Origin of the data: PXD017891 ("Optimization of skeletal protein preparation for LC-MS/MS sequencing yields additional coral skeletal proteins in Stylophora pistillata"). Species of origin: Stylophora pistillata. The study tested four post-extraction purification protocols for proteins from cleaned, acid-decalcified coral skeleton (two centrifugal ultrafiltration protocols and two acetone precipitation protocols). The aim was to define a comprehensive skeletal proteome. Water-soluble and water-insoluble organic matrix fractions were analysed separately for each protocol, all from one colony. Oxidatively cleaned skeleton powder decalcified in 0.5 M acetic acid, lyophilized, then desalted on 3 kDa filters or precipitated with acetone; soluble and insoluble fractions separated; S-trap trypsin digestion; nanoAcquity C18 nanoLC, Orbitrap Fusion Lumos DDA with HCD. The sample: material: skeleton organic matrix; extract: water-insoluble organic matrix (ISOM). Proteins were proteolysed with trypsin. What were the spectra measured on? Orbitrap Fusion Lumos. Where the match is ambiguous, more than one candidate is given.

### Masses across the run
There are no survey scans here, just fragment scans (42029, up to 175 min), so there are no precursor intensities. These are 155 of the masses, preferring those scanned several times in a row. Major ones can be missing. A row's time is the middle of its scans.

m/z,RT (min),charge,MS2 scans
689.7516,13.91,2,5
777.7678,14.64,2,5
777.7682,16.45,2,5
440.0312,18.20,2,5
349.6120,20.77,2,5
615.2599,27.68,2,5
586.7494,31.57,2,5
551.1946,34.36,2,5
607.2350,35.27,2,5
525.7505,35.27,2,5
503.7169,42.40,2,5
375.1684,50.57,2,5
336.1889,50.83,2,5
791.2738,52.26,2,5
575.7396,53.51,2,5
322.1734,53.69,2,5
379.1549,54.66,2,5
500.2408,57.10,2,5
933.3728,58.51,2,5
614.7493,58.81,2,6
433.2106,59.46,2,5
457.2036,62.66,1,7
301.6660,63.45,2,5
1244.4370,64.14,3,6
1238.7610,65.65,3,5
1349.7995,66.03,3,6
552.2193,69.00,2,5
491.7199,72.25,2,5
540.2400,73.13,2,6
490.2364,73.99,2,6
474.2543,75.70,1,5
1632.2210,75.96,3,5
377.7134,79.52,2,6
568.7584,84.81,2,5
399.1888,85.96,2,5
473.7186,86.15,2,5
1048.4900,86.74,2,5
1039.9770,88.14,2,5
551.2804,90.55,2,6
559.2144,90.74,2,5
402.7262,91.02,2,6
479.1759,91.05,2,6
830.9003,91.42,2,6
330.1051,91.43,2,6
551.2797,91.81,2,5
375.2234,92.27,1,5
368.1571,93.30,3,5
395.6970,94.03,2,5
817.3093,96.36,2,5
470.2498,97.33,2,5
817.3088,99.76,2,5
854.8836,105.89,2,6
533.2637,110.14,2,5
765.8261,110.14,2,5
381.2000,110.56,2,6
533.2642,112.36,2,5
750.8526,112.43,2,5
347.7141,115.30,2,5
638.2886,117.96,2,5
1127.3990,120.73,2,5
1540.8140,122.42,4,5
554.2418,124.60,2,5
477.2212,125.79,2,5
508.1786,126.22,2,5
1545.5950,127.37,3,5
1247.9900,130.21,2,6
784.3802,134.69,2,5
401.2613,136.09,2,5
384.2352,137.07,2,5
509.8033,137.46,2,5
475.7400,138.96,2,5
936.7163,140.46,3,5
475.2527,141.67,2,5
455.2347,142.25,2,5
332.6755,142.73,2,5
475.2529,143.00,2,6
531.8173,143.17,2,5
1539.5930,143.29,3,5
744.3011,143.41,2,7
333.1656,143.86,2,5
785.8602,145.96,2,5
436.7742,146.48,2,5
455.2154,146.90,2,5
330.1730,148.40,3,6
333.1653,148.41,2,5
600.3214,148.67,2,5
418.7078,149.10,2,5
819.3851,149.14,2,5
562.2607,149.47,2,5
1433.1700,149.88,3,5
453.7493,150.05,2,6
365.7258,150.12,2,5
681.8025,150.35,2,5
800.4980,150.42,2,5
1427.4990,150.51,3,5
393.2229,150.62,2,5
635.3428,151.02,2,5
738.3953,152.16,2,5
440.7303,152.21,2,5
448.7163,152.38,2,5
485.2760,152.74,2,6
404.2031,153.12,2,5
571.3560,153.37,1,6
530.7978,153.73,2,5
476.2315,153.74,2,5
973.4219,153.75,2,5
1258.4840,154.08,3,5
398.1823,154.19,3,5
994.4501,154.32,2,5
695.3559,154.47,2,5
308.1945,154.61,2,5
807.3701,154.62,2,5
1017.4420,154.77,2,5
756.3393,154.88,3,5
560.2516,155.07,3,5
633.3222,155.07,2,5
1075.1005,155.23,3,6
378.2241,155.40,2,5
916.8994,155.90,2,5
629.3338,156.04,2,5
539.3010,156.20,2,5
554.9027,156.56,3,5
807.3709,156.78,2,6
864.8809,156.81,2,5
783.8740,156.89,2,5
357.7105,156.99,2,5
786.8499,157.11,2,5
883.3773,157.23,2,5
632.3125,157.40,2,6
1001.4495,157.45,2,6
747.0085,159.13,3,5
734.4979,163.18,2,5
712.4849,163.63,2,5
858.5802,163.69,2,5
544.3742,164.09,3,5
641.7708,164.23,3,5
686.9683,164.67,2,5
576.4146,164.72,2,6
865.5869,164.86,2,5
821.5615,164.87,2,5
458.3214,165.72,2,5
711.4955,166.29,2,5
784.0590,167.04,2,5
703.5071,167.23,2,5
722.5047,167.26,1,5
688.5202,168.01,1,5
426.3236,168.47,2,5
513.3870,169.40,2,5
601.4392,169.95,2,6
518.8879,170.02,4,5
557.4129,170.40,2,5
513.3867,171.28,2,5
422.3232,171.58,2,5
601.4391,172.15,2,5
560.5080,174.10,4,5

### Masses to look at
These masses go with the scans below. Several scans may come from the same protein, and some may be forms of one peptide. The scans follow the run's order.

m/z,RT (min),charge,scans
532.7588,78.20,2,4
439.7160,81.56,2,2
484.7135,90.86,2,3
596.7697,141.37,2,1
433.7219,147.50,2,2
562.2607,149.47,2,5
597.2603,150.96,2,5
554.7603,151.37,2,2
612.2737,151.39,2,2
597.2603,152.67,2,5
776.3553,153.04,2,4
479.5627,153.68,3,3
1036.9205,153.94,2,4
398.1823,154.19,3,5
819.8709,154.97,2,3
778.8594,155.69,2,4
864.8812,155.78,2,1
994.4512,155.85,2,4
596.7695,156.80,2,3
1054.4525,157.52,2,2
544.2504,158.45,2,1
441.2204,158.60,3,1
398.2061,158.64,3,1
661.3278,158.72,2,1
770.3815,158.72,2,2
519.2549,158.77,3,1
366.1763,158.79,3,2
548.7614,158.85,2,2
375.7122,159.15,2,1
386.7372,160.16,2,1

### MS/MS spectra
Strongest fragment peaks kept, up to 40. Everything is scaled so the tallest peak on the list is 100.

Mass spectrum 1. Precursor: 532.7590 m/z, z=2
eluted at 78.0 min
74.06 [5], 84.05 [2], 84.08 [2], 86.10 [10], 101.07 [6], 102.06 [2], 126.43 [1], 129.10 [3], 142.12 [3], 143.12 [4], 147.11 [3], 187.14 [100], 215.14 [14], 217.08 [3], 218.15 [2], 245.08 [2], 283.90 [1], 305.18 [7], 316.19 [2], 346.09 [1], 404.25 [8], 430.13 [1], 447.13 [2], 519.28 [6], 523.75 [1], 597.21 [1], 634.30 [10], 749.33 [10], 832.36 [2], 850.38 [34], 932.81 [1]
Peaks accounted for: [(147.11, "y1 +K"), (218.15, "y2 +A"), (305.18, "y3 +S"), (404.25, "y4 +V"), (519.28, "y5 +D"), (634.30, "y6 +D"), (749.33, "y7 +D"), (850.38, "y8 +T"), (215.14, "b2 +TI"), (316.19, "b3 +T"), (129.10, "y1-H2O"), (832.36, "y8-H2O"), (74.06, "a1"), (187.14, "a2"), (523.75, "p-H2O 2+"), (217.08, "internal-TD"), (346.09, "internal-DDD"), (84.08, "immonium K-NH3"), (86.10, "immonium L/I")]
Top candidate: TITDDDVSAK
Confidence: 99%

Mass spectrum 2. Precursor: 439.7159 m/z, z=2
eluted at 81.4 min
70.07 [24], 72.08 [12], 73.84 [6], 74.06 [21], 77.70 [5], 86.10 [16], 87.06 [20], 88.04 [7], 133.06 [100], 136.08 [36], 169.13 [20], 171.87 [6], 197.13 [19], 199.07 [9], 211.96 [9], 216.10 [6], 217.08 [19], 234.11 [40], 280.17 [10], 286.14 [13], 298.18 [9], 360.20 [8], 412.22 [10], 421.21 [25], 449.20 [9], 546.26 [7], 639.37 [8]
Peaks accounted for: [(133.06, "y1 +N"), (234.11, "y2 +T"), (449.20, "b4"), (546.26, "b5 +P"), (216.10, "y2-H2O"), (217.08, "y2-NH3"), (412.22, "y4-H2O"), (421.21, "a4"), (169.13, "internal-PV-CO"), (197.13, "internal-PV"), (280.17, "internal-PVT-H2O"), (286.14, "internal-DGL"), (298.18, "internal-PVT"), (70.07, "immonium P"), (72.08, "immonium V"), (74.06, "immonium T"), (86.10, "immonium L/I"), (87.06, "immonium N"), (88.04, "immonium D"), (136.08, "immonium Y")]
Top candidate: YDGLPVTN
Confidence: 98%

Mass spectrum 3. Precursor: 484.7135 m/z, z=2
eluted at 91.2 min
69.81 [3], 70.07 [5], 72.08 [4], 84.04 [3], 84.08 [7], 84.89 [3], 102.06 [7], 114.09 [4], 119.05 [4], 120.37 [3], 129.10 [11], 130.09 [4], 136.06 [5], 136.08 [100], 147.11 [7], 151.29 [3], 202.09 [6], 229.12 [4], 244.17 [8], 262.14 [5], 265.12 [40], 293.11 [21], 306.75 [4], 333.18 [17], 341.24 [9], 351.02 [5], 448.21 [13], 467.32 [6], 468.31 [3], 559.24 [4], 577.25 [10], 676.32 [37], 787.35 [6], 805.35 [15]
Peaks accounted for: [(147.11, "y1 +K"), (333.18, "y3 +GE"), (448.21, "y4 +D"), (577.25, "y5 +E"), (676.32, "y6 +V"), (805.35, "y7 +E"), (293.11, "b2 +YE"), (129.10, "y1-H2O"), (130.09, "y1-NH3"), (559.24, "y5-H2O"), (787.35, "y7-H2O"), (265.12, "a2"), (229.12, "internal-EV"), (72.08, "immonium V"), (84.04, "immonium E-H2O"), (84.08, "immonium K-NH3"), (102.06, "immonium E"), (136.08, "immonium Y")]
Top candidate: YEVEDGEK
Confidence: 99%

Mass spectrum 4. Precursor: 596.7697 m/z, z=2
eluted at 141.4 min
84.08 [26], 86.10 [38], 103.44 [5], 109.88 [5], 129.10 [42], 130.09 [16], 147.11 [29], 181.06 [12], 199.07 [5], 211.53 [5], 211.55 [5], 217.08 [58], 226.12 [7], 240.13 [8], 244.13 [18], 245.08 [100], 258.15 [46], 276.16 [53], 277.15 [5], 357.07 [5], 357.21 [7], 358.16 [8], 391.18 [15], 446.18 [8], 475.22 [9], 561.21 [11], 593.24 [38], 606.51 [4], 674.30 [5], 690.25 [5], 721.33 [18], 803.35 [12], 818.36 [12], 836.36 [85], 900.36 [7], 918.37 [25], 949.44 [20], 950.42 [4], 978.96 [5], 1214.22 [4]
Peaks accounted for: [(147.11, "y1 +K"), (276.16, "y2 +E"), (391.18, "y3 +D"), (593.24, "y5 +SD"), (721.33, "y6 +K"), (245.08, "b2 +DE"), (358.16, "b3 +L"), (129.10, "y1-H2O"), (130.09, "y1-NH3"), (258.15, "y2-H2O"), (818.36, "y7-NH3"), (900.36, "b8-NH3"), (217.08, "a2"), (84.08, "immonium K-NH3"), (86.10, "immonium L/I")]
Top candidate: DELNKSDDEK
Confidence: 99%

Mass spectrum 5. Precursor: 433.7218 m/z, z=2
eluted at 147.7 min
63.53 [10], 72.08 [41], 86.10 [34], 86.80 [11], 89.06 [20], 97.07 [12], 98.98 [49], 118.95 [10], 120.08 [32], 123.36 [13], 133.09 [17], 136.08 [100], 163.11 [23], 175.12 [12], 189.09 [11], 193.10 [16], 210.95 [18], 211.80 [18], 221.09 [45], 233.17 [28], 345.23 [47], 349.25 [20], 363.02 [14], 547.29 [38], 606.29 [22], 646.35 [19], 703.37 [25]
Peaks accounted for: [(175.12, "y1 +R"), (345.23, "y3 +GI"), (547.29, "y5 +SD"), (646.35, "y6 +V"), (703.37, "y7 +G"), (221.09, "b2 +YG"), (193.10, "a2"), (72.08, "immonium V"), (86.10, "immonium L/I"), (136.08, "immonium Y")]
Top candidate: YGVSDGIR
Confidence: 99%

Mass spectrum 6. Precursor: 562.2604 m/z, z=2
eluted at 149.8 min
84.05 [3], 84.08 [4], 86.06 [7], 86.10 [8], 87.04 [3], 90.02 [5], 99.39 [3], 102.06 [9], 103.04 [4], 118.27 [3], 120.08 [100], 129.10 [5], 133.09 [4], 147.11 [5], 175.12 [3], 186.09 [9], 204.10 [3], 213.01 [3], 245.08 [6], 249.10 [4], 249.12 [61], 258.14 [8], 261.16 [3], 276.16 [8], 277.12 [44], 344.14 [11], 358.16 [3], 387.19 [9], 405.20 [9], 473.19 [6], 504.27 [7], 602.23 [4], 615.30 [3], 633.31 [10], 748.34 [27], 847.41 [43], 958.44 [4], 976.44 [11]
Peaks accounted for: [(147.11, "y1 +K"), (276.16, "y2 +E"), (405.20, "y3 +E"), (504.27, "y4 +V"), (633.31, "y5 +E"), (748.34, "y6 +D"), (847.41, "y7 +V"), (976.44, "y8 +E"), (277.12, "b2 +FE"), (129.10, "y1-H2O"), (258.14, "y2-H2O"), (387.19, "y3-H2O"), (615.30, "y5-H2O"), (958.44, "y8-H2O"), (249.12, "a2"), (245.08, "internal-DE"), (344.14, "internal-EVD"), (358.16, "internal-EVE"), (473.19, "internal-EVDE"), (84.05, "immonium E-H2O"), (84.08, "immonium K-NH3"), (102.06, "immonium E"), (120.08, "immonium F")]
Top candidate: FEVDEVEEK
Confidence: 99%

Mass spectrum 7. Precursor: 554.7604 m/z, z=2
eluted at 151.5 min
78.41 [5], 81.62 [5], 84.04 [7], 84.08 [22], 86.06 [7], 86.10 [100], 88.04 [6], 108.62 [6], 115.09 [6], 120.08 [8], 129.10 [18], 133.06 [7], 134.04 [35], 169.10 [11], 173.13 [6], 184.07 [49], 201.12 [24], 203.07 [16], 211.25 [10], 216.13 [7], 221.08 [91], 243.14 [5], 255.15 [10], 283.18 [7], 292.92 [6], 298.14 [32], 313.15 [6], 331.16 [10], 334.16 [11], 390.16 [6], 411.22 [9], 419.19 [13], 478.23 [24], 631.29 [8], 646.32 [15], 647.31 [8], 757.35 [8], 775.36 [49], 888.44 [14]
Peaks accounted for: [(134.04, "y1 +D"), (221.08, "y2 +S"), (334.16, "y3 +I"), (631.29, "y6 +PAE"), (216.13, "b2 +SK"), (331.16, "b3 +D"), (478.23, "b4 +F"), (646.32, "b6 +PA"), (775.36, "b7 +E"), (888.44, "b8 +I"), (203.07, "y2-H2O"), (313.15, "b3-H2O"), (757.35, "b7-H2O"), (169.10, "internal-PA"), (173.13, "internal-IS-CO"), (201.12, "internal-IS"), (298.14, "internal-PAE"), (411.22, "internal-PAEI"), (84.04, "immonium E-H2O"), (84.08, "immonium K-NH3"), (86.10, "immonium L/I"), (88.04, "immonium D"), (120.08, "immonium F")]
Top candidate: SKDFPAEISD
Confidence: 99%

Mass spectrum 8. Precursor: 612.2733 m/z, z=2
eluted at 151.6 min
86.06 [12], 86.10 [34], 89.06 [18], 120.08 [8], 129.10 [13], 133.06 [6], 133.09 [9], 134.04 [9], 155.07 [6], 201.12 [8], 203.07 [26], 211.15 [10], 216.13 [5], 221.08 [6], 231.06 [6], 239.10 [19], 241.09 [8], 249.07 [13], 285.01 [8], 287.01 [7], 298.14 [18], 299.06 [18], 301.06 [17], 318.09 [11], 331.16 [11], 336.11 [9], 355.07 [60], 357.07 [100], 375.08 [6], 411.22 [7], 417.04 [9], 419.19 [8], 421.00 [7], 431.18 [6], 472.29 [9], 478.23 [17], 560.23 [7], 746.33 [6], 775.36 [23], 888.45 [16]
Compared with scan 7, the neutral mass is about 115.03 Da heavier. The peaks in common include that scan's b2, b3, b4, b7, b8 and y1. Moved by the same mass: scan 7's y2 to 336.11 (y3 here), y6 to 746.33 (y7 here).
Peaks accounted for: [(134.04, "y1 +D"), (249.07, "y2 +D"), (336.11, "y3 +S"), (746.33, "y7"), (216.13, "b2 +SK"), (331.16, "b3 +D"), (478.23, "b4 +F"), (775.36, "b7 +PAE"), (888.45, "b8 +I"), (231.06, "y2-H2O"), (318.09, "y3-H2O"), (431.18, "y4-H2O"), (560.23, "y5-H2O"), (298.14, "internal-PAE"), (411.22, "internal-PAEI"), (86.10, "immonium L/I"), (120.08, "immonium F")]
Top candidate: SKDFPAEISDD
Confidence: 99%

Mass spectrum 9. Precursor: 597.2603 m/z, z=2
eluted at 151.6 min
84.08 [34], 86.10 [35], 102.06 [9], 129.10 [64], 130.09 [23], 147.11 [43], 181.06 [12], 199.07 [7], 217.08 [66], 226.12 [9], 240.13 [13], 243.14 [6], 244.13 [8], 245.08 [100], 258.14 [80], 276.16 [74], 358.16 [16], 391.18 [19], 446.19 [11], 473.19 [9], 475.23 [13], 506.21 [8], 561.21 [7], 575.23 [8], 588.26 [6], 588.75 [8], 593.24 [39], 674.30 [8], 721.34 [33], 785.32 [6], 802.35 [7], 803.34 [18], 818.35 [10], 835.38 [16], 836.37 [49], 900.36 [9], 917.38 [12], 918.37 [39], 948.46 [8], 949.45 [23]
Peaks accounted for: [(147.11, "y1 +K"), (276.16, "y2 +E"), (391.18, "y3 +D"), (506.21, "y4 +D"), (244.13, "b3 +VSG"), (803.34, "b8"), (918.37, "b9 +D"), (129.10, "y1-H2O"), (130.09, "y1-NH3"), (258.14, "y2-H2O"), (226.12, "b3-H2O"), (785.32, "b8-H2O"), (900.36, "b9-H2O"), (588.26, "p-H2O 2+"), (588.75, "p-NH3 2+"), (84.08, "immonium K-NH3"), (86.10, "immonium L/I"), (102.06, "immonium E")]
Top candidate: VSGC(+57.02)LNGDDEK
Confidence: 98%

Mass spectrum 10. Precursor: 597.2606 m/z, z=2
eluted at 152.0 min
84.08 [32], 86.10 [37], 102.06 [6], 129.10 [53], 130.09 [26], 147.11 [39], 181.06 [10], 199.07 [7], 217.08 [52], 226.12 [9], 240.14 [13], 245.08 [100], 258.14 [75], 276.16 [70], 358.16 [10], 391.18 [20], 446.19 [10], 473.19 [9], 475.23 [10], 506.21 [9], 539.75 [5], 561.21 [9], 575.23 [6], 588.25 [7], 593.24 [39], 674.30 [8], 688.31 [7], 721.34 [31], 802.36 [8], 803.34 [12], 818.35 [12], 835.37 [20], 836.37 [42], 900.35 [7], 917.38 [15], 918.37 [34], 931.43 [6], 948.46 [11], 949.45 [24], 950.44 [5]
Peaks accounted for: [(147.11, "y1 +K"), (276.16, "y2 +E"), (391.18, "y3 +D"), (506.21, "y4 +D"), (688.31, "b7"), (803.34, "b8 +D"), (918.37, "b9 +D"), (129.10, "y1-H2O"), (130.09, "y1-NH3"), (258.14, "y2-H2O"), (226.12, "b3-H2O"), (900.35, "b9-H2O"), (588.25, "p-H2O 2+"), (84.08, "immonium K-NH3"), (86.10, "immonium L/I"), (102.06, "immonium E")]
Top candidate: VSGC(+57.02)LNGDDEK
Confidence: 40%

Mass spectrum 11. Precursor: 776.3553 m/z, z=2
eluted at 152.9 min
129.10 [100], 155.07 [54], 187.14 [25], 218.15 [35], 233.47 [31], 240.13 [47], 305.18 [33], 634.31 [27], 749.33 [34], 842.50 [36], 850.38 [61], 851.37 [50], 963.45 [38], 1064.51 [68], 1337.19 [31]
Relative to scan 1, this peptide measures about 487.19 Da heavier. The peaks in common include scan 1's y2, y3, y6, y7 and y8.
Peaks accounted for: [(218.15, "y2 +AK"), (305.18, "y3 +S"), (634.31, "y6 +DDV"), (749.33, "y7 +D"), (850.38, "y8 +T"), (963.45, "y9 +I"), (1064.51, "y10 +T"), (129.10, "y1-H2O")]
Top candidate: DDEKTITDDDVSAK
Confidence: 99%

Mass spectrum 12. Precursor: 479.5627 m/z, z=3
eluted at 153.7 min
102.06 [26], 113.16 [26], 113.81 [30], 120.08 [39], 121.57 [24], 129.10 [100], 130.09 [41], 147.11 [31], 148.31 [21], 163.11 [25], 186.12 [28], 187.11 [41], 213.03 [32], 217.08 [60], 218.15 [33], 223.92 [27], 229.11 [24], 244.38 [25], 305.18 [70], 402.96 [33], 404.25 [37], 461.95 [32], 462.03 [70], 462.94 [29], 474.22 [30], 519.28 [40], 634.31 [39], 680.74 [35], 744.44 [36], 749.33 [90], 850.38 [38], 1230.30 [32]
Compared with scan 11, this peptide measures about 115.03 Da lighter. Recurring here: scan 11's y2, y3, y6, y7 and y8.
Peaks accounted for: [(147.11, "y1 +K"), (218.15, "y2 +A"), (305.18, "y3 +S"), (404.25, "y4 +V"), (519.28, "y5 +D"), (634.31, "y6 +D"), (749.33, "y7 +D"), (850.38, "y8 +T"), (474.22, "b4"), (129.10, "y1-H2O"), (130.09, "y1-NH3"), (217.08, "a2"), (187.11, "internal-VS"), (102.06, "immonium E")]
Top candidate: DEKTITDDDVSAK
Confidence: 99%

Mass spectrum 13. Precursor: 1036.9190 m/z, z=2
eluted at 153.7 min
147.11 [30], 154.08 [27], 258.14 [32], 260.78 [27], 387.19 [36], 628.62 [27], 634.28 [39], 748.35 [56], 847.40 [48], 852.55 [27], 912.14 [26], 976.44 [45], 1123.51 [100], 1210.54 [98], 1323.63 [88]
Compared with scan 6, this peptide measures about 949.32 Da heavier. Recurring here: scan 6's y1, y7 and y8.
Peaks accounted for: [(147.11, "y1 +K"), (847.40, "y7"), (976.44, "y8 +E"), (1123.51, "y9 +F"), (1210.54, "y10 +S"), (1323.63, "y11 +L"), (258.14, "y2-H2O"), (387.19, "y3-H2O")]
Top candidate: DDNEEM(+15.99)LSFEVDEVEEK
Confidence: 90%

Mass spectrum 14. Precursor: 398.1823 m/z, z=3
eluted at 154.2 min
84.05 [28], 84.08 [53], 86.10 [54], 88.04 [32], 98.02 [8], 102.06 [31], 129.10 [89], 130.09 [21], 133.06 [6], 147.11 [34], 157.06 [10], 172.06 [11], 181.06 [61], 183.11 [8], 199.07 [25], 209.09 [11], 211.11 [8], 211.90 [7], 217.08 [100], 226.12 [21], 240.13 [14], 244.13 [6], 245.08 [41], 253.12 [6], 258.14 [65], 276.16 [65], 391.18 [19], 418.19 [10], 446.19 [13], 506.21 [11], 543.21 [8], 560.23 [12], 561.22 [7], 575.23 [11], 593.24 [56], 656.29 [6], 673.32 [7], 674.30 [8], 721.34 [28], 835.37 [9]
The same neutral mass as scan 4, at another charge, but 13 min later. Recurring here: scan 4's b2, y1, y2, y3, y5 and y6.
Peaks accounted for: [(147.11, "y1 +K"), (276.16, "y2 +E"), (391.18, "y3 +D"), (506.21, "y4 +D"), (593.24, "y5 +S"), (721.34, "y6 +K"), (418.19, "y7 2+ +N"), (245.08, "b2 +DE"), (129.10, "y1-H2O"), (130.09, "y1-NH3"), (258.14, "y2-H2O"), (575.23, "y5-H2O"), (88.04, "a1"), (217.08, "a2"), (446.19, "internal-KSDD"), (84.05, "immonium E-H2O"), (84.08, "immonium K-NH3"), (86.10, "immonium L/I"), (102.06, "immonium E")]
Top candidate: DELNKSDDEK
Confidence: 99%

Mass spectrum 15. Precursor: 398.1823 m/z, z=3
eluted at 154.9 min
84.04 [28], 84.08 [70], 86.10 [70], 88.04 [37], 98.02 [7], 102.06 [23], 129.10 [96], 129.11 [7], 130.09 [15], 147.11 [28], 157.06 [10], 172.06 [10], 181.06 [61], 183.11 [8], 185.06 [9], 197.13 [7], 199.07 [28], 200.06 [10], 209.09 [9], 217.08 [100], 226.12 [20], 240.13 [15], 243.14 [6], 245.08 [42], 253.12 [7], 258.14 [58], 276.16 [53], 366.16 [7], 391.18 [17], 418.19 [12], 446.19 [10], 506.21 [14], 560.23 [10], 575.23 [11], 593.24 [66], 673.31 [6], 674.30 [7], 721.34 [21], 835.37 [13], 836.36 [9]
The same precursor as scan 14. The peaks in common include scan 14's b2, y1, y2, y3, y4, y5, y6 and y7 2+.
Peaks accounted for: [(147.11, "y1 +K"), (276.16, "y2 +E"), (391.18, "y3 +D"), (506.21, "y4 +D"), (593.24, "y5 +S"), (721.34, "y6 +K"), (835.37, "y7 +N"), (418.19, "y7 2+"), (245.08, "b2 +DE"), (129.10, "y1-H2O"), (130.09, "y1-NH3"), (258.14, "y2-H2O"), (575.23, "y5-H2O"), (88.04, "a1"), (217.08, "a2"), (243.14, "internal-NK"), (446.19, "internal-KSDD"), (84.04, "immonium E-H2O"), (84.08, "immonium K-NH3"), (86.10, "immonium L/I"), (102.06, "immonium E")]
Top candidate: DELNKSDDEK
Confidence: 99%

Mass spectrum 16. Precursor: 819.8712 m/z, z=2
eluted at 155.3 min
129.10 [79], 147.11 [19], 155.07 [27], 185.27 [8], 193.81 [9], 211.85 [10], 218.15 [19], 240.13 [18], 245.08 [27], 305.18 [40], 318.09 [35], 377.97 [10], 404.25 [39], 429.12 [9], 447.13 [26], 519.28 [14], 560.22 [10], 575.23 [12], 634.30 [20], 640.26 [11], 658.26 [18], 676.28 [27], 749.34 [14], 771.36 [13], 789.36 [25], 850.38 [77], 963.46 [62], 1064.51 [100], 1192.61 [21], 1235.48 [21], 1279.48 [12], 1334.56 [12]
Compared with scan 11, this peptide measures about 87.03 Da heavier. The peaks in common include that scan's y2, y3, y6, y7, y8, y9 and y10.
Peaks accounted for: [(147.11, "y1 +K"), (218.15, "y2 +A"), (305.18, "y3 +S"), (404.25, "y4 +V"), (519.28, "y5 +D"), (634.30, "y6 +D"), (749.34, "y7 +D"), (850.38, "y8 +T"), (963.46, "y9 +I"), (1064.51, "y10 +T"), (1192.61, "y11 +K"), (318.09, "b3 +SDD"), (447.13, "b4 +E"), (575.23, "b5 +K"), (676.28, "b6 +T"), (789.36, "b7 +I"), (1235.48, "b11"), (1334.56, "b12 +V"), (129.10, "y1-H2O"), (429.12, "b4-H2O"), (658.26, "b6-H2O"), (771.36, "b7-H2O"), (245.08, "internal-DE")]
Top candidate: SDDEKTITDDDVSAK
Confidence: 99%

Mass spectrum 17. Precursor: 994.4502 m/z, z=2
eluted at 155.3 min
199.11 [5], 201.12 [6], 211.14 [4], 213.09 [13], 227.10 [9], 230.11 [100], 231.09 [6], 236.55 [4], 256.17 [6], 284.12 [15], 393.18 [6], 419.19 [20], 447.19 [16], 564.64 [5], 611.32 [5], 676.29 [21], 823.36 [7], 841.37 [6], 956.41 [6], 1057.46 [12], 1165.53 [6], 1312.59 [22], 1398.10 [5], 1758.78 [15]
Peaks accounted for: [(230.11, "y2 +PN"), (393.18, "y3 +Y"), (676.29, "y6 +PEG"), (823.36, "y7 +F"), (256.17, "b3 +GVV"), (1165.53, "b11"), (1312.59, "b12 +F"), (1758.78, "b16"), (213.09, "y2-NH3"), (199.11, "internal-PE-CO"), (201.12, "internal-VT"), (227.10, "internal-PE"), (284.12, "internal-PEG"), (447.19, "internal-PEGY")]
Top candidate: GVVTDDDKYTAFPEGYPN
Confidence: 90%

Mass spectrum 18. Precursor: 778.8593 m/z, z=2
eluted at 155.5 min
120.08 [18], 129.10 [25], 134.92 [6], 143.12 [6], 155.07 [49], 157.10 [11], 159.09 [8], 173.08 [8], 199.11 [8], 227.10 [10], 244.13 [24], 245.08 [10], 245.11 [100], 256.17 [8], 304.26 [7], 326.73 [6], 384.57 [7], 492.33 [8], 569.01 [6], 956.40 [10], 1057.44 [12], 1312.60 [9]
Against scan 17, this peptide measures about 431.18 Da lighter. Recurring here: scan 17's b3 and b12. Shifted by that mass: scan 17's y6 to 245.11 (y2 here).
Peaks accounted for: [(245.11, "y2 +PE"), (157.10, "b2 +GV"), (256.17, "b3 +V"), (1312.60, "b12"), (227.10, "y2-H2O"), (129.10, "a2"), (244.13, "internal-DK"), (120.08, "immonium F")]
Top candidate: GVVTDDDKYTAFPE
Confidence: 60%

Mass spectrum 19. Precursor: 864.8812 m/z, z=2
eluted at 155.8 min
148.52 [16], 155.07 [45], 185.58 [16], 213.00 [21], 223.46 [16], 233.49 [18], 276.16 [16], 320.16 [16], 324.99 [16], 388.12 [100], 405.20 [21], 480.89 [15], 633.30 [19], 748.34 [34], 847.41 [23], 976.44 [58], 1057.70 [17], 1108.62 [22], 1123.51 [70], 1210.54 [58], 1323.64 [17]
Compared with scan 13, this peptide measures about 344.08 Da lighter. The peaks in common include that scan's y7, y8, y9, y10 and y11.
Peaks accounted for: [(276.16, "y2 +EK"), (405.20, "y3 +E"), (633.30, "y5 +EV"), (748.34, "y6 +D"), (847.41, "y7 +V"), (976.44, "y8 +E"), (1123.51, "y9 +F"), (1210.54, "y10 +S"), (1323.64, "y11 +L"), (388.12, "b3-H2O")]
Top candidate: EEM(+15.99)LSFEVDEVEEK
Confidence: 99%

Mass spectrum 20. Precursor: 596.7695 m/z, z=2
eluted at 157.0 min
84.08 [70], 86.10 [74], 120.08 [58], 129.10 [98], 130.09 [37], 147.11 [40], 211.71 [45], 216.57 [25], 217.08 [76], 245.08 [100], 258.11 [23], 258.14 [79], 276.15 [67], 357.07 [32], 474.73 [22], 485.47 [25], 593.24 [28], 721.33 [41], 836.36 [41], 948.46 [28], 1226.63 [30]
Same precursor as scan 4, but 16 min later. Recurring here: scan 4's b2, y1, y2, y5 and y6.
Peaks accounted for: [(147.11, "y1 +K"), (276.15, "y2 +E"), (593.24, "y5 +SDD"), (721.33, "y6 +K"), (948.46, "y8 +LN"), (245.08, "b2 +DE"), (129.10, "y1-H2O"), (130.09, "y1-NH3"), (258.14, "y2-H2O"), (217.08, "a2"), (84.08, "immonium K-NH3"), (86.10, "immonium L/I")]
Top candidate: DELNKSDDEK
Confidence: 99%

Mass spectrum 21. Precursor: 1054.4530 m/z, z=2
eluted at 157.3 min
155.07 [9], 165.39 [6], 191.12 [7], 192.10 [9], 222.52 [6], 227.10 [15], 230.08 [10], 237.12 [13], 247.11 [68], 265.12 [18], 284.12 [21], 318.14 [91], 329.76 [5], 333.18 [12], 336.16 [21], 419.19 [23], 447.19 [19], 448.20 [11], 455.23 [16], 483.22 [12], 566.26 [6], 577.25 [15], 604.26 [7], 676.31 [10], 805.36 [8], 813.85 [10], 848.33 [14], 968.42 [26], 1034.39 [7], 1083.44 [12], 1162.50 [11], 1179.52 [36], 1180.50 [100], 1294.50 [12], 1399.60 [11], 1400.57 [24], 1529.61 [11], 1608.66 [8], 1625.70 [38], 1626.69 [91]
Relative to scan 3, the neutral mass is about 1139.48 Da heavier. Shared peaks include that scan's y3, y4, y5, y6 and y7.
Peaks accounted for: [(333.18, "y3 +GEK"), (448.20, "y4 +D"), (577.25, "y5 +E"), (676.31, "y6 +V"), (805.36, "y7 +E"), (968.42, "y8 +Y"), (1179.52, "y10 +PN"), (1399.60, "y12 +GY"), (1625.70, "y14 +PE"), (265.12, "b2 +YT"), (336.16, "b3 +A"), (483.22, "b4 +F"), (1162.50, "y10-NH3"), (1608.66, "y14-NH3"), (247.11, "b2-H2O"), (318.14, "b3-H2O"), (237.12, "a2"), (455.23, "a4"), (227.10, "internal-PE"), (284.12, "internal-PEG"), (447.19, "internal-PEGY")]
Top candidate: YTAFPEGYPNYEVEDGEK
Confidence: 90%

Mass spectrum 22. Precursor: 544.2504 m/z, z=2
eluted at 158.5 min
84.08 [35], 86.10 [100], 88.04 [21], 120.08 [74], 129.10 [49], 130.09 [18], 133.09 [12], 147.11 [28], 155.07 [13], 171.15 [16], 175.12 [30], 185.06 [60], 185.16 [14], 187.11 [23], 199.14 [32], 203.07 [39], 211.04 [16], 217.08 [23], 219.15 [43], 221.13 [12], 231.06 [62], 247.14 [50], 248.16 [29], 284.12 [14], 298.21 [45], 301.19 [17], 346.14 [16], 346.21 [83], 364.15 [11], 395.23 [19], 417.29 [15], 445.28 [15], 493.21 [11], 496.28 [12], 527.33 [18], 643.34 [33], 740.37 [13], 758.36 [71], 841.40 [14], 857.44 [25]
Peaks accounted for: [(147.11, "y1 +K"), (248.16, "y2 +T"), (395.23, "y3 +F"), (496.28, "y4 +T"), (643.34, "y5 +F"), (857.44, "y7 +VD"), (231.06, "b2 +DD"), (129.10, "y1-H2O"), (130.09, "y1-NH3"), (740.37, "y6-H2O"), (88.04, "a1"), (203.07, "a2"), (346.14, "internal-DFT-H2O"), (364.15, "internal-DFT"), (84.08, "immonium K-NH3"), (120.08, "immonium F")]
Top candidate: DDVDFTFTK
Confidence: 99%

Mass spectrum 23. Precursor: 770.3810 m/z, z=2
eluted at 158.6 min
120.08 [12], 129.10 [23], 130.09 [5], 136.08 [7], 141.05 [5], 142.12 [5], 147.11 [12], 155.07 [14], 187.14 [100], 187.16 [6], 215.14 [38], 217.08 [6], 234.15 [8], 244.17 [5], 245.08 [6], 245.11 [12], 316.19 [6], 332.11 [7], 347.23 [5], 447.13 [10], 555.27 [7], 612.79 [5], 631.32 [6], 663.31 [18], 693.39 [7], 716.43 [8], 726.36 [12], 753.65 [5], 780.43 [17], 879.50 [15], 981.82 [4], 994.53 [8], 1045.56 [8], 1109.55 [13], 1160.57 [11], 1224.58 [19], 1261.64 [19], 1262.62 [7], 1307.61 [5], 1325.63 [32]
Relative to scan 1, this peptide measures about 475.24 Da heavier. The peaks in common include scan 1's b2, b3 and y1. Moved by the same mass: scan 1's y2 to 693.39 (y6 here), y3 to 780.43 (y7 here), y4 to 879.50 (y8 here), y5 to 994.53 (y9 here), y6 to 1109.55 (y10 here).
Peaks accounted for: [(147.11, "y1 +K"), (234.15, "y2 +S"), (347.23, "y3 +L"), (693.39, "y6 +AKM(+15.99)"), (780.43, "y7 +S"), (879.50, "y8 +V"), (994.53, "y9 +D"), (1109.55, "y10 +D"), (555.27, "y10 2+"), (1224.58, "y11 +D"), (612.79, "y11 2+"), (1325.63, "y12 +T"), (663.31, "y12 2+"), (215.14, "b2 +TI"), (316.19, "b3 +T"), (129.10, "y1-H2O"), (130.09, "y1-NH3"), (716.43, "y7-CH4SO"), (1045.56, "y10-CH4SO"), (1307.61, "y12-H2O"), (631.32, "y12-CH4SO 2+"), (187.14, "a2"), (217.08, "internal-TD"), (332.11, "internal-TDD"), (447.13, "internal-TDDD")]
Top candidate: TITDDDVSAKM(+15.99)LSK
Confidence: 99%

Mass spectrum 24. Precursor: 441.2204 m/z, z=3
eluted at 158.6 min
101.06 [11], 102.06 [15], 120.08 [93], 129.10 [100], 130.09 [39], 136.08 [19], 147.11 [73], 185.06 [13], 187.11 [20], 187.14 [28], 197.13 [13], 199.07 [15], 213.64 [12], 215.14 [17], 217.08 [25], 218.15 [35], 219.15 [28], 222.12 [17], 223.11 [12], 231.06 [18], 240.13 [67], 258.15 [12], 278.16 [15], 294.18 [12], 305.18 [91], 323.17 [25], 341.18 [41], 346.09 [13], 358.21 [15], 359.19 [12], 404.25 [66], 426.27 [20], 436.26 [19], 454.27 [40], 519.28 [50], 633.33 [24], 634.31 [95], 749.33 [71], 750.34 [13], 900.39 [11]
Relative to scan 12, this peptide measures about 115.03 Da lighter. Shared peaks include that scan's y1, y2, y3, y4, y5, y6 and y7. Shifted by that mass: that scan's b4 to 359.19 (b3 here).
Peaks accounted for: [(147.11, "y1 +K"), (218.15, "y2 +A"), (305.18, "y3 +S"), (404.25, "y4 +V"), (519.28, "y5 +D"), (634.31, "y6 +D"), (749.33, "y7 +D"), (258.15, "b2 +EK"), (359.19, "b3 +T"), (129.10, "y1-H2O"), (130.09, "y1-NH3"), (240.13, "b2-H2O"), (341.18, "b3-H2O"), (454.27, "b4-H2O"), (278.16, "b5-H2O 2+"), (900.39, "b8-H2O"), (102.06, "a1"), (187.11, "internal-VS"), (187.14, "internal-TI-CO"), (197.13, "internal-TI-H2O"), (199.07, "internal-TD-H2O"), (215.14, "internal-TI"), (217.08, "internal-TD"), (231.06, "internal-DD"), (346.09, "internal-DDD")]
Top candidate: EKTITDDDVSAK
Confidence: 99%

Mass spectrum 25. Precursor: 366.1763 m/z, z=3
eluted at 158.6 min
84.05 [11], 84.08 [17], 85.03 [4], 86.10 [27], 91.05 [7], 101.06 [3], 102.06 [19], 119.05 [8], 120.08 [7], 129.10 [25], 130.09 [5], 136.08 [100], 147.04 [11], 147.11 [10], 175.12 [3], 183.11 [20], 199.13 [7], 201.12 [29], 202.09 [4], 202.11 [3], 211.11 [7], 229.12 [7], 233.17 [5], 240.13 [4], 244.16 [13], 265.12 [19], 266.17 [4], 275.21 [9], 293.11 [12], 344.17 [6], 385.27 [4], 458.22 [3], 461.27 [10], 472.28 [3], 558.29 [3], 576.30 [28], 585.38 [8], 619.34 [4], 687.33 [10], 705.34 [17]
Compared with scan 3, the neutral mass is about 128.09 Da heavier. Recurring here: scan 3's b2 and y1. Shifted by that mass: that scan's y3 to 461.27 (y4 here), y4 to 576.30 (y5 here), y5 to 705.34 (y6 here).
Peaks accounted for: [(147.11, "y1 +K"), (275.21, "y2 +K"), (461.27, "y4 +GE"), (576.30, "y5 +D"), (705.34, "y6 +E"), (293.11, "b2 +YE"), (129.10, "y1-H2O"), (130.09, "y1-NH3"), (558.29, "y5-H2O"), (687.33, "y6-H2O"), (344.17, "y6-H2O 2+"), (458.22, "y8-H2O 2+"), (265.12, "a2"), (201.12, "internal-EV-CO"), (211.11, "internal-EV-H2O"), (229.12, "internal-EV"), (84.05, "immonium E-H2O"), (84.08, "immonium K-NH3"), (102.06, "immonium E"), (136.08, "immonium Y")]
Top candidate: YEVEDGEKK
Confidence: 99%

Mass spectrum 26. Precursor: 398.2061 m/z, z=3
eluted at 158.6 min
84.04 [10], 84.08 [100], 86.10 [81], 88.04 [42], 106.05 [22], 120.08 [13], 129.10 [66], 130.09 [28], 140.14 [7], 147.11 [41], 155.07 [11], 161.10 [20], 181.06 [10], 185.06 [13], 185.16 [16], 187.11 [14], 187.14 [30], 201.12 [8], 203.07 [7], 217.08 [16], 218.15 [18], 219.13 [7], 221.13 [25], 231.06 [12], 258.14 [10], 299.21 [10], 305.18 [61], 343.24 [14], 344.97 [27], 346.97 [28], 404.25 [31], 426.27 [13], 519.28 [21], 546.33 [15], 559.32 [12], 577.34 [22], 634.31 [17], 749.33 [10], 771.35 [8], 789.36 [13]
Relative to scan 1, this peptide measures about 128.09 Da heavier. Shared peaks include that scan's y1, y2, y3, y4, y5, y6 and y7. Shifted by that mass: scan 1's b2 to 343.24 (b3 here).
Peaks accounted for: [(147.11, "y1 +K"), (218.15, "y2 +A"), (305.18, "y3 +S"), (404.25, "y4 +V"), (519.28, "y5 +D"), (634.31, "y6 +D"), (749.33, "y7 +D"), (343.24, "b3 +KTI"), (789.36, "b7"), (129.10, "y1-H2O"), (130.09, "y1-NH3"), (201.12, "y2-NH3"), (426.27, "b4-H2O"), (771.35, "b7-H2O"), (187.11, "internal-VS"), (203.07, "internal-DD-CO"), (217.08, "internal-TD"), (231.06, "internal-DD"), (258.14, "internal-VSA"), (84.08, "immonium K-NH3"), (86.10, "immonium L/I"), (88.04, "immonium D")]
Top candidate: KTITDDDVSAK
Confidence: 99%

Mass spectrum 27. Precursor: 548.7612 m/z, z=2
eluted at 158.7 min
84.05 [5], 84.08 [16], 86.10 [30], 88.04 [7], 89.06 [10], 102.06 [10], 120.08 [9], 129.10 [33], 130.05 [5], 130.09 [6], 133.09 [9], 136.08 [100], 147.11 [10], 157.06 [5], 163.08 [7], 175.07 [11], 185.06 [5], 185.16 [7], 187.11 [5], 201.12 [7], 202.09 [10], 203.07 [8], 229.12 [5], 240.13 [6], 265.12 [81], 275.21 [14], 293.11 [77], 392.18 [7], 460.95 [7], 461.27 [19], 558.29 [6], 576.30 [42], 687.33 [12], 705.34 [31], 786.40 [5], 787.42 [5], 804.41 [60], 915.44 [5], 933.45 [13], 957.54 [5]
Same neutral mass as scan 25, at another charge and at about the same time. The peaks in common include scan 25's b2, y1, y2, y4, y5 and y6.
Peaks accounted for: [(147.11, "y1 +K"), (275.21, "y2 +K"), (461.27, "y4 +GE"), (576.30, "y5 +D"), (705.34, "y6 +E"), (804.41, "y7 +V"), (933.45, "y8 +E"), (293.11, "b2 +YE"), (392.18, "b3 +V"), (129.10, "y1-H2O"), (130.09, "y1-NH3"), (558.29, "y5-H2O"), (687.33, "y6-H2O"), (786.40, "y7-H2O"), (915.44, "y8-H2O"), (265.12, "a2"), (201.12, "internal-EV-CO"), (229.12, "internal-EV"), (84.05, "immonium E-H2O"), (84.08, "immonium K-NH3"), (88.04, "immonium D"), (102.06, "immonium E"), (136.08, "immonium Y")]
Top candidate: YEVEDGEKK
Confidence: 99%

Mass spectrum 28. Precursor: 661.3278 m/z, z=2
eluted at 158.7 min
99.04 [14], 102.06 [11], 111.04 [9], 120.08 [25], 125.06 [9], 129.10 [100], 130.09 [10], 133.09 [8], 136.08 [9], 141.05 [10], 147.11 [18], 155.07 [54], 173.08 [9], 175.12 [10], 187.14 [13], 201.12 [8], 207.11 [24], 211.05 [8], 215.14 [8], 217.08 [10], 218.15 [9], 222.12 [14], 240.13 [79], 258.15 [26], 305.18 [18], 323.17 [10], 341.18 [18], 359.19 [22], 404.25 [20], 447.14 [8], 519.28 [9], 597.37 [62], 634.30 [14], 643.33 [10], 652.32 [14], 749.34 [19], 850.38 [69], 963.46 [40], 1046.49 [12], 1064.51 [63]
Same neutral mass as scan 24, in a different charge state and at about the same time. Recurring here: scan 24's b3, y1, y2, y3, y4, y5, y6 and y7.
Peaks accounted for: [(147.11, "y1 +K"), (218.15, "y2 +A"), (305.18, "y3 +S"), (404.25, "y4 +V"), (519.28, "y5 +D"), (634.30, "y6 +D"), (749.34, "y7 +D"), (850.38, "y8 +T"), (963.46, "y9 +I"), (1064.51, "y10 +T"), (258.15, "b2 +EK"), (359.19, "b3 +T"), (129.10, "y1-H2O"), (130.09, "y1-NH3"), (201.12, "y2-NH3"), (1046.49, "y10-H2O"), (240.13, "b2-H2O"), (341.18, "b3-H2O"), (102.06, "a1"), (652.32, "p-H2O 2+"), (187.14, "internal-TI-CO"), (215.14, "internal-TI"), (217.08, "internal-TD"), (447.14, "internal-TDDD")]
Top candidate: EKTITDDDVSAK
Confidence: 99%

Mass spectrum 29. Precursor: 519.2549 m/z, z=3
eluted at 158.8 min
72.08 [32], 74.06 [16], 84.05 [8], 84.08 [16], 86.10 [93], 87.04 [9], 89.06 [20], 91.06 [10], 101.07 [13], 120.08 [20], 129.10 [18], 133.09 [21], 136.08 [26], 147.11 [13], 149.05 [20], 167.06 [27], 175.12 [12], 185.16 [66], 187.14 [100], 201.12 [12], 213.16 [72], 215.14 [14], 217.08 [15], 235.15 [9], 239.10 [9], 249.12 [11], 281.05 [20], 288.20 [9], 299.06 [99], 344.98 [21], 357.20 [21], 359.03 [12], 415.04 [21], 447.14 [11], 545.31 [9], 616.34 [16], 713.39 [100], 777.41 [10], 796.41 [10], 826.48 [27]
Peaks accounted for: none made
Top candidate: unknown

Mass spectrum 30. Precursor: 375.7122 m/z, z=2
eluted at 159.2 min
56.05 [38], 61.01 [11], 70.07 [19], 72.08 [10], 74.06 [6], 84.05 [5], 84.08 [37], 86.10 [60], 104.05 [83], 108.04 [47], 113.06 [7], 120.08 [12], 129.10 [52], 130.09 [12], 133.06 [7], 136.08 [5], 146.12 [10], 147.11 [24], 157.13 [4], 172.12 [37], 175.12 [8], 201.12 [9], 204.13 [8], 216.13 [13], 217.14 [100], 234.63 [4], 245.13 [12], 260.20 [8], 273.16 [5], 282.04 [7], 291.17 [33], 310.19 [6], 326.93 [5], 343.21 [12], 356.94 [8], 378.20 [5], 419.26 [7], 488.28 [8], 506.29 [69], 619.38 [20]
Peaks accounted for: [(147.11, "y1 +K"), (204.13, "y2 +G"), (291.17, "y3 +S"), (419.26, "y4 +K"), (506.29, "y5 +S"), (619.38, "y6 +L"), (310.19, "y6 2+"), (245.13, "b2 +ML"), (129.10, "y1-H2O"), (130.09, "y1-NH3"), (273.16, "y3-H2O"), (488.28, "y5-H2O"), (217.14, "a2"), (201.12, "internal-LS"), (216.13, "internal-SK"), (84.08, "immonium K-NH3"), (86.10, "immonium L/I"), (104.05, "immonium M")]
Top candidate: MLSKSGK
Confidence: 99%

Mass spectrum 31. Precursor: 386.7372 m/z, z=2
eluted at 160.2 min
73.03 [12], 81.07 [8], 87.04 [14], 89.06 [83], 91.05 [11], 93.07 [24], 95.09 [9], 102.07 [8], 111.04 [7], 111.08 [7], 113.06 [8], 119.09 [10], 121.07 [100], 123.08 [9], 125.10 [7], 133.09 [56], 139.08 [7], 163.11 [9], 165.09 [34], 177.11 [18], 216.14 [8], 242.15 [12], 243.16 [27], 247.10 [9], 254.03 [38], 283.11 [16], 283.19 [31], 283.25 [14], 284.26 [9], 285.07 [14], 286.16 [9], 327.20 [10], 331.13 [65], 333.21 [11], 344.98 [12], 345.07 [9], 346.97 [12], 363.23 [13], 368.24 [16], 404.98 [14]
Peaks accounted for: none made
Top candidate: unknown

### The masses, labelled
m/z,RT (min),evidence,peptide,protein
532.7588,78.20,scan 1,TITDDDVSAK,Uncharacterized protein (A0A2B4SQ90)
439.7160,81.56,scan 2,YDGLPVTN,Uncharacterized protein (A0A2B4SQ90)
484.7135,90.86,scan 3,YEVEDGEK,Uncharacterized protein (A0A2B4SQ90)
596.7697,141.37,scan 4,DELNKSDDEK,Uncharacterized protein (A0A2B4SQ90)
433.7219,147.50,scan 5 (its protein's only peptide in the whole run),YGVSDGIR,Uncharacterized protein (A0A2B4RD40) (rests on one peptide)
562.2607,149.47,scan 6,FEVDEVEEK,Uncharacterized protein (A0A2B4SQ90)
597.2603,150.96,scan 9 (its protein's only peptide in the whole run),VSGC(+57.02)LNGDDEK,NACHT domain-containing protein (A0A2B4R4A7) (rests on one peptide)
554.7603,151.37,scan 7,SKDFPAEISD,Uncharacterized protein (A0A2B4SQ90)
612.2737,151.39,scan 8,SKDFPAEISDD,Uncharacterized protein (A0A2B4SQ90)
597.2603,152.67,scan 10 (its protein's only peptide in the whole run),VSGC(+57.02)LNGDDEK (only a guess),"NACHT domain-containing protein (A0A2B4R4A7), if the peptide is right (rests on one peptide)"
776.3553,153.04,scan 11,DDEKTITDDDVSAK,Uncharacterized protein (A0A2B4SQ90)
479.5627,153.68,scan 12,DEKTITDDDVSAK,Uncharacterized protein (A0A2B4SQ90)
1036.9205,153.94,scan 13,DDNEEM(+15.99)LSFEVDEVEEK,Uncharacterized protein (A0A2B4SQ90)
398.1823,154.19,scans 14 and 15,DELNKSDDEK,Uncharacterized protein (A0A2B4SQ90)
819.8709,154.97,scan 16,SDDEKTITDDDVSAK,Uncharacterized protein (A0A2B4SQ90)
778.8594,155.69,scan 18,GVVTDDDKYTAFPE (uncertain),"Uncharacterized protein (A0A2B4SQ90), if the peptide is right"
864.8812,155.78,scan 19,EEM(+15.99)LSFEVDEVEEK,Uncharacterized protein (A0A2B4SQ90)
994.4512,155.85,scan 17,GVVTDDDKYTAFPEGYPN,Uncharacterized protein (A0A2B4SQ90)
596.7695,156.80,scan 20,DELNKSDDEK,Uncharacterized protein (A0A2B4SQ90)
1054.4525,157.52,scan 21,YTAFPEGYPNYEVEDGEK,Uncharacterized protein (A0A2B4SQ90)
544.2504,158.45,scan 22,DDVDFTFTK,Uncharacterized protein (A0A2B4SQ90)
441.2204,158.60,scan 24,EKTITDDDVSAK,Uncharacterized protein (A0A2B4SQ90)
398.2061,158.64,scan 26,KTITDDDVSAK,Uncharacterized protein (A0A2B4SQ90)
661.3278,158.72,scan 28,EKTITDDDVSAK,Uncharacterized protein (A0A2B4SQ90)
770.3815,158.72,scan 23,TITDDDVSAKM(+15.99)LSK,Uncharacterized protein (A0A2B4SQ90)
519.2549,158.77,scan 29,unknown,-
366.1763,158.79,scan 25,YEVEDGEKK,Uncharacterized protein (A0A2B4SQ90)
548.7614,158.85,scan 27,YEVEDGEKK,Uncharacterized protein (A0A2B4SQ90)
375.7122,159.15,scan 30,MLSKSGK,Uncharacterized protein (A0A2B4SQ90)
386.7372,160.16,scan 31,unknown,-

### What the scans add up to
- Scans 1, 2, 3, 4, 6, 7, 8, 11, 12, 13, 14, 15, 16, 17, 19, 20, 21, 22, 23, 24, 25, 26, 27, 28 and 30: 20 peptides of Uncharacterized protein (AWC38_SpisGene4534, A0A2B4SQ90). These scans cover residues 27-53, 93-109, 128-136, 143-150, 226-236 and 286-312 of its 363 residues. Scan 18 may belong here too.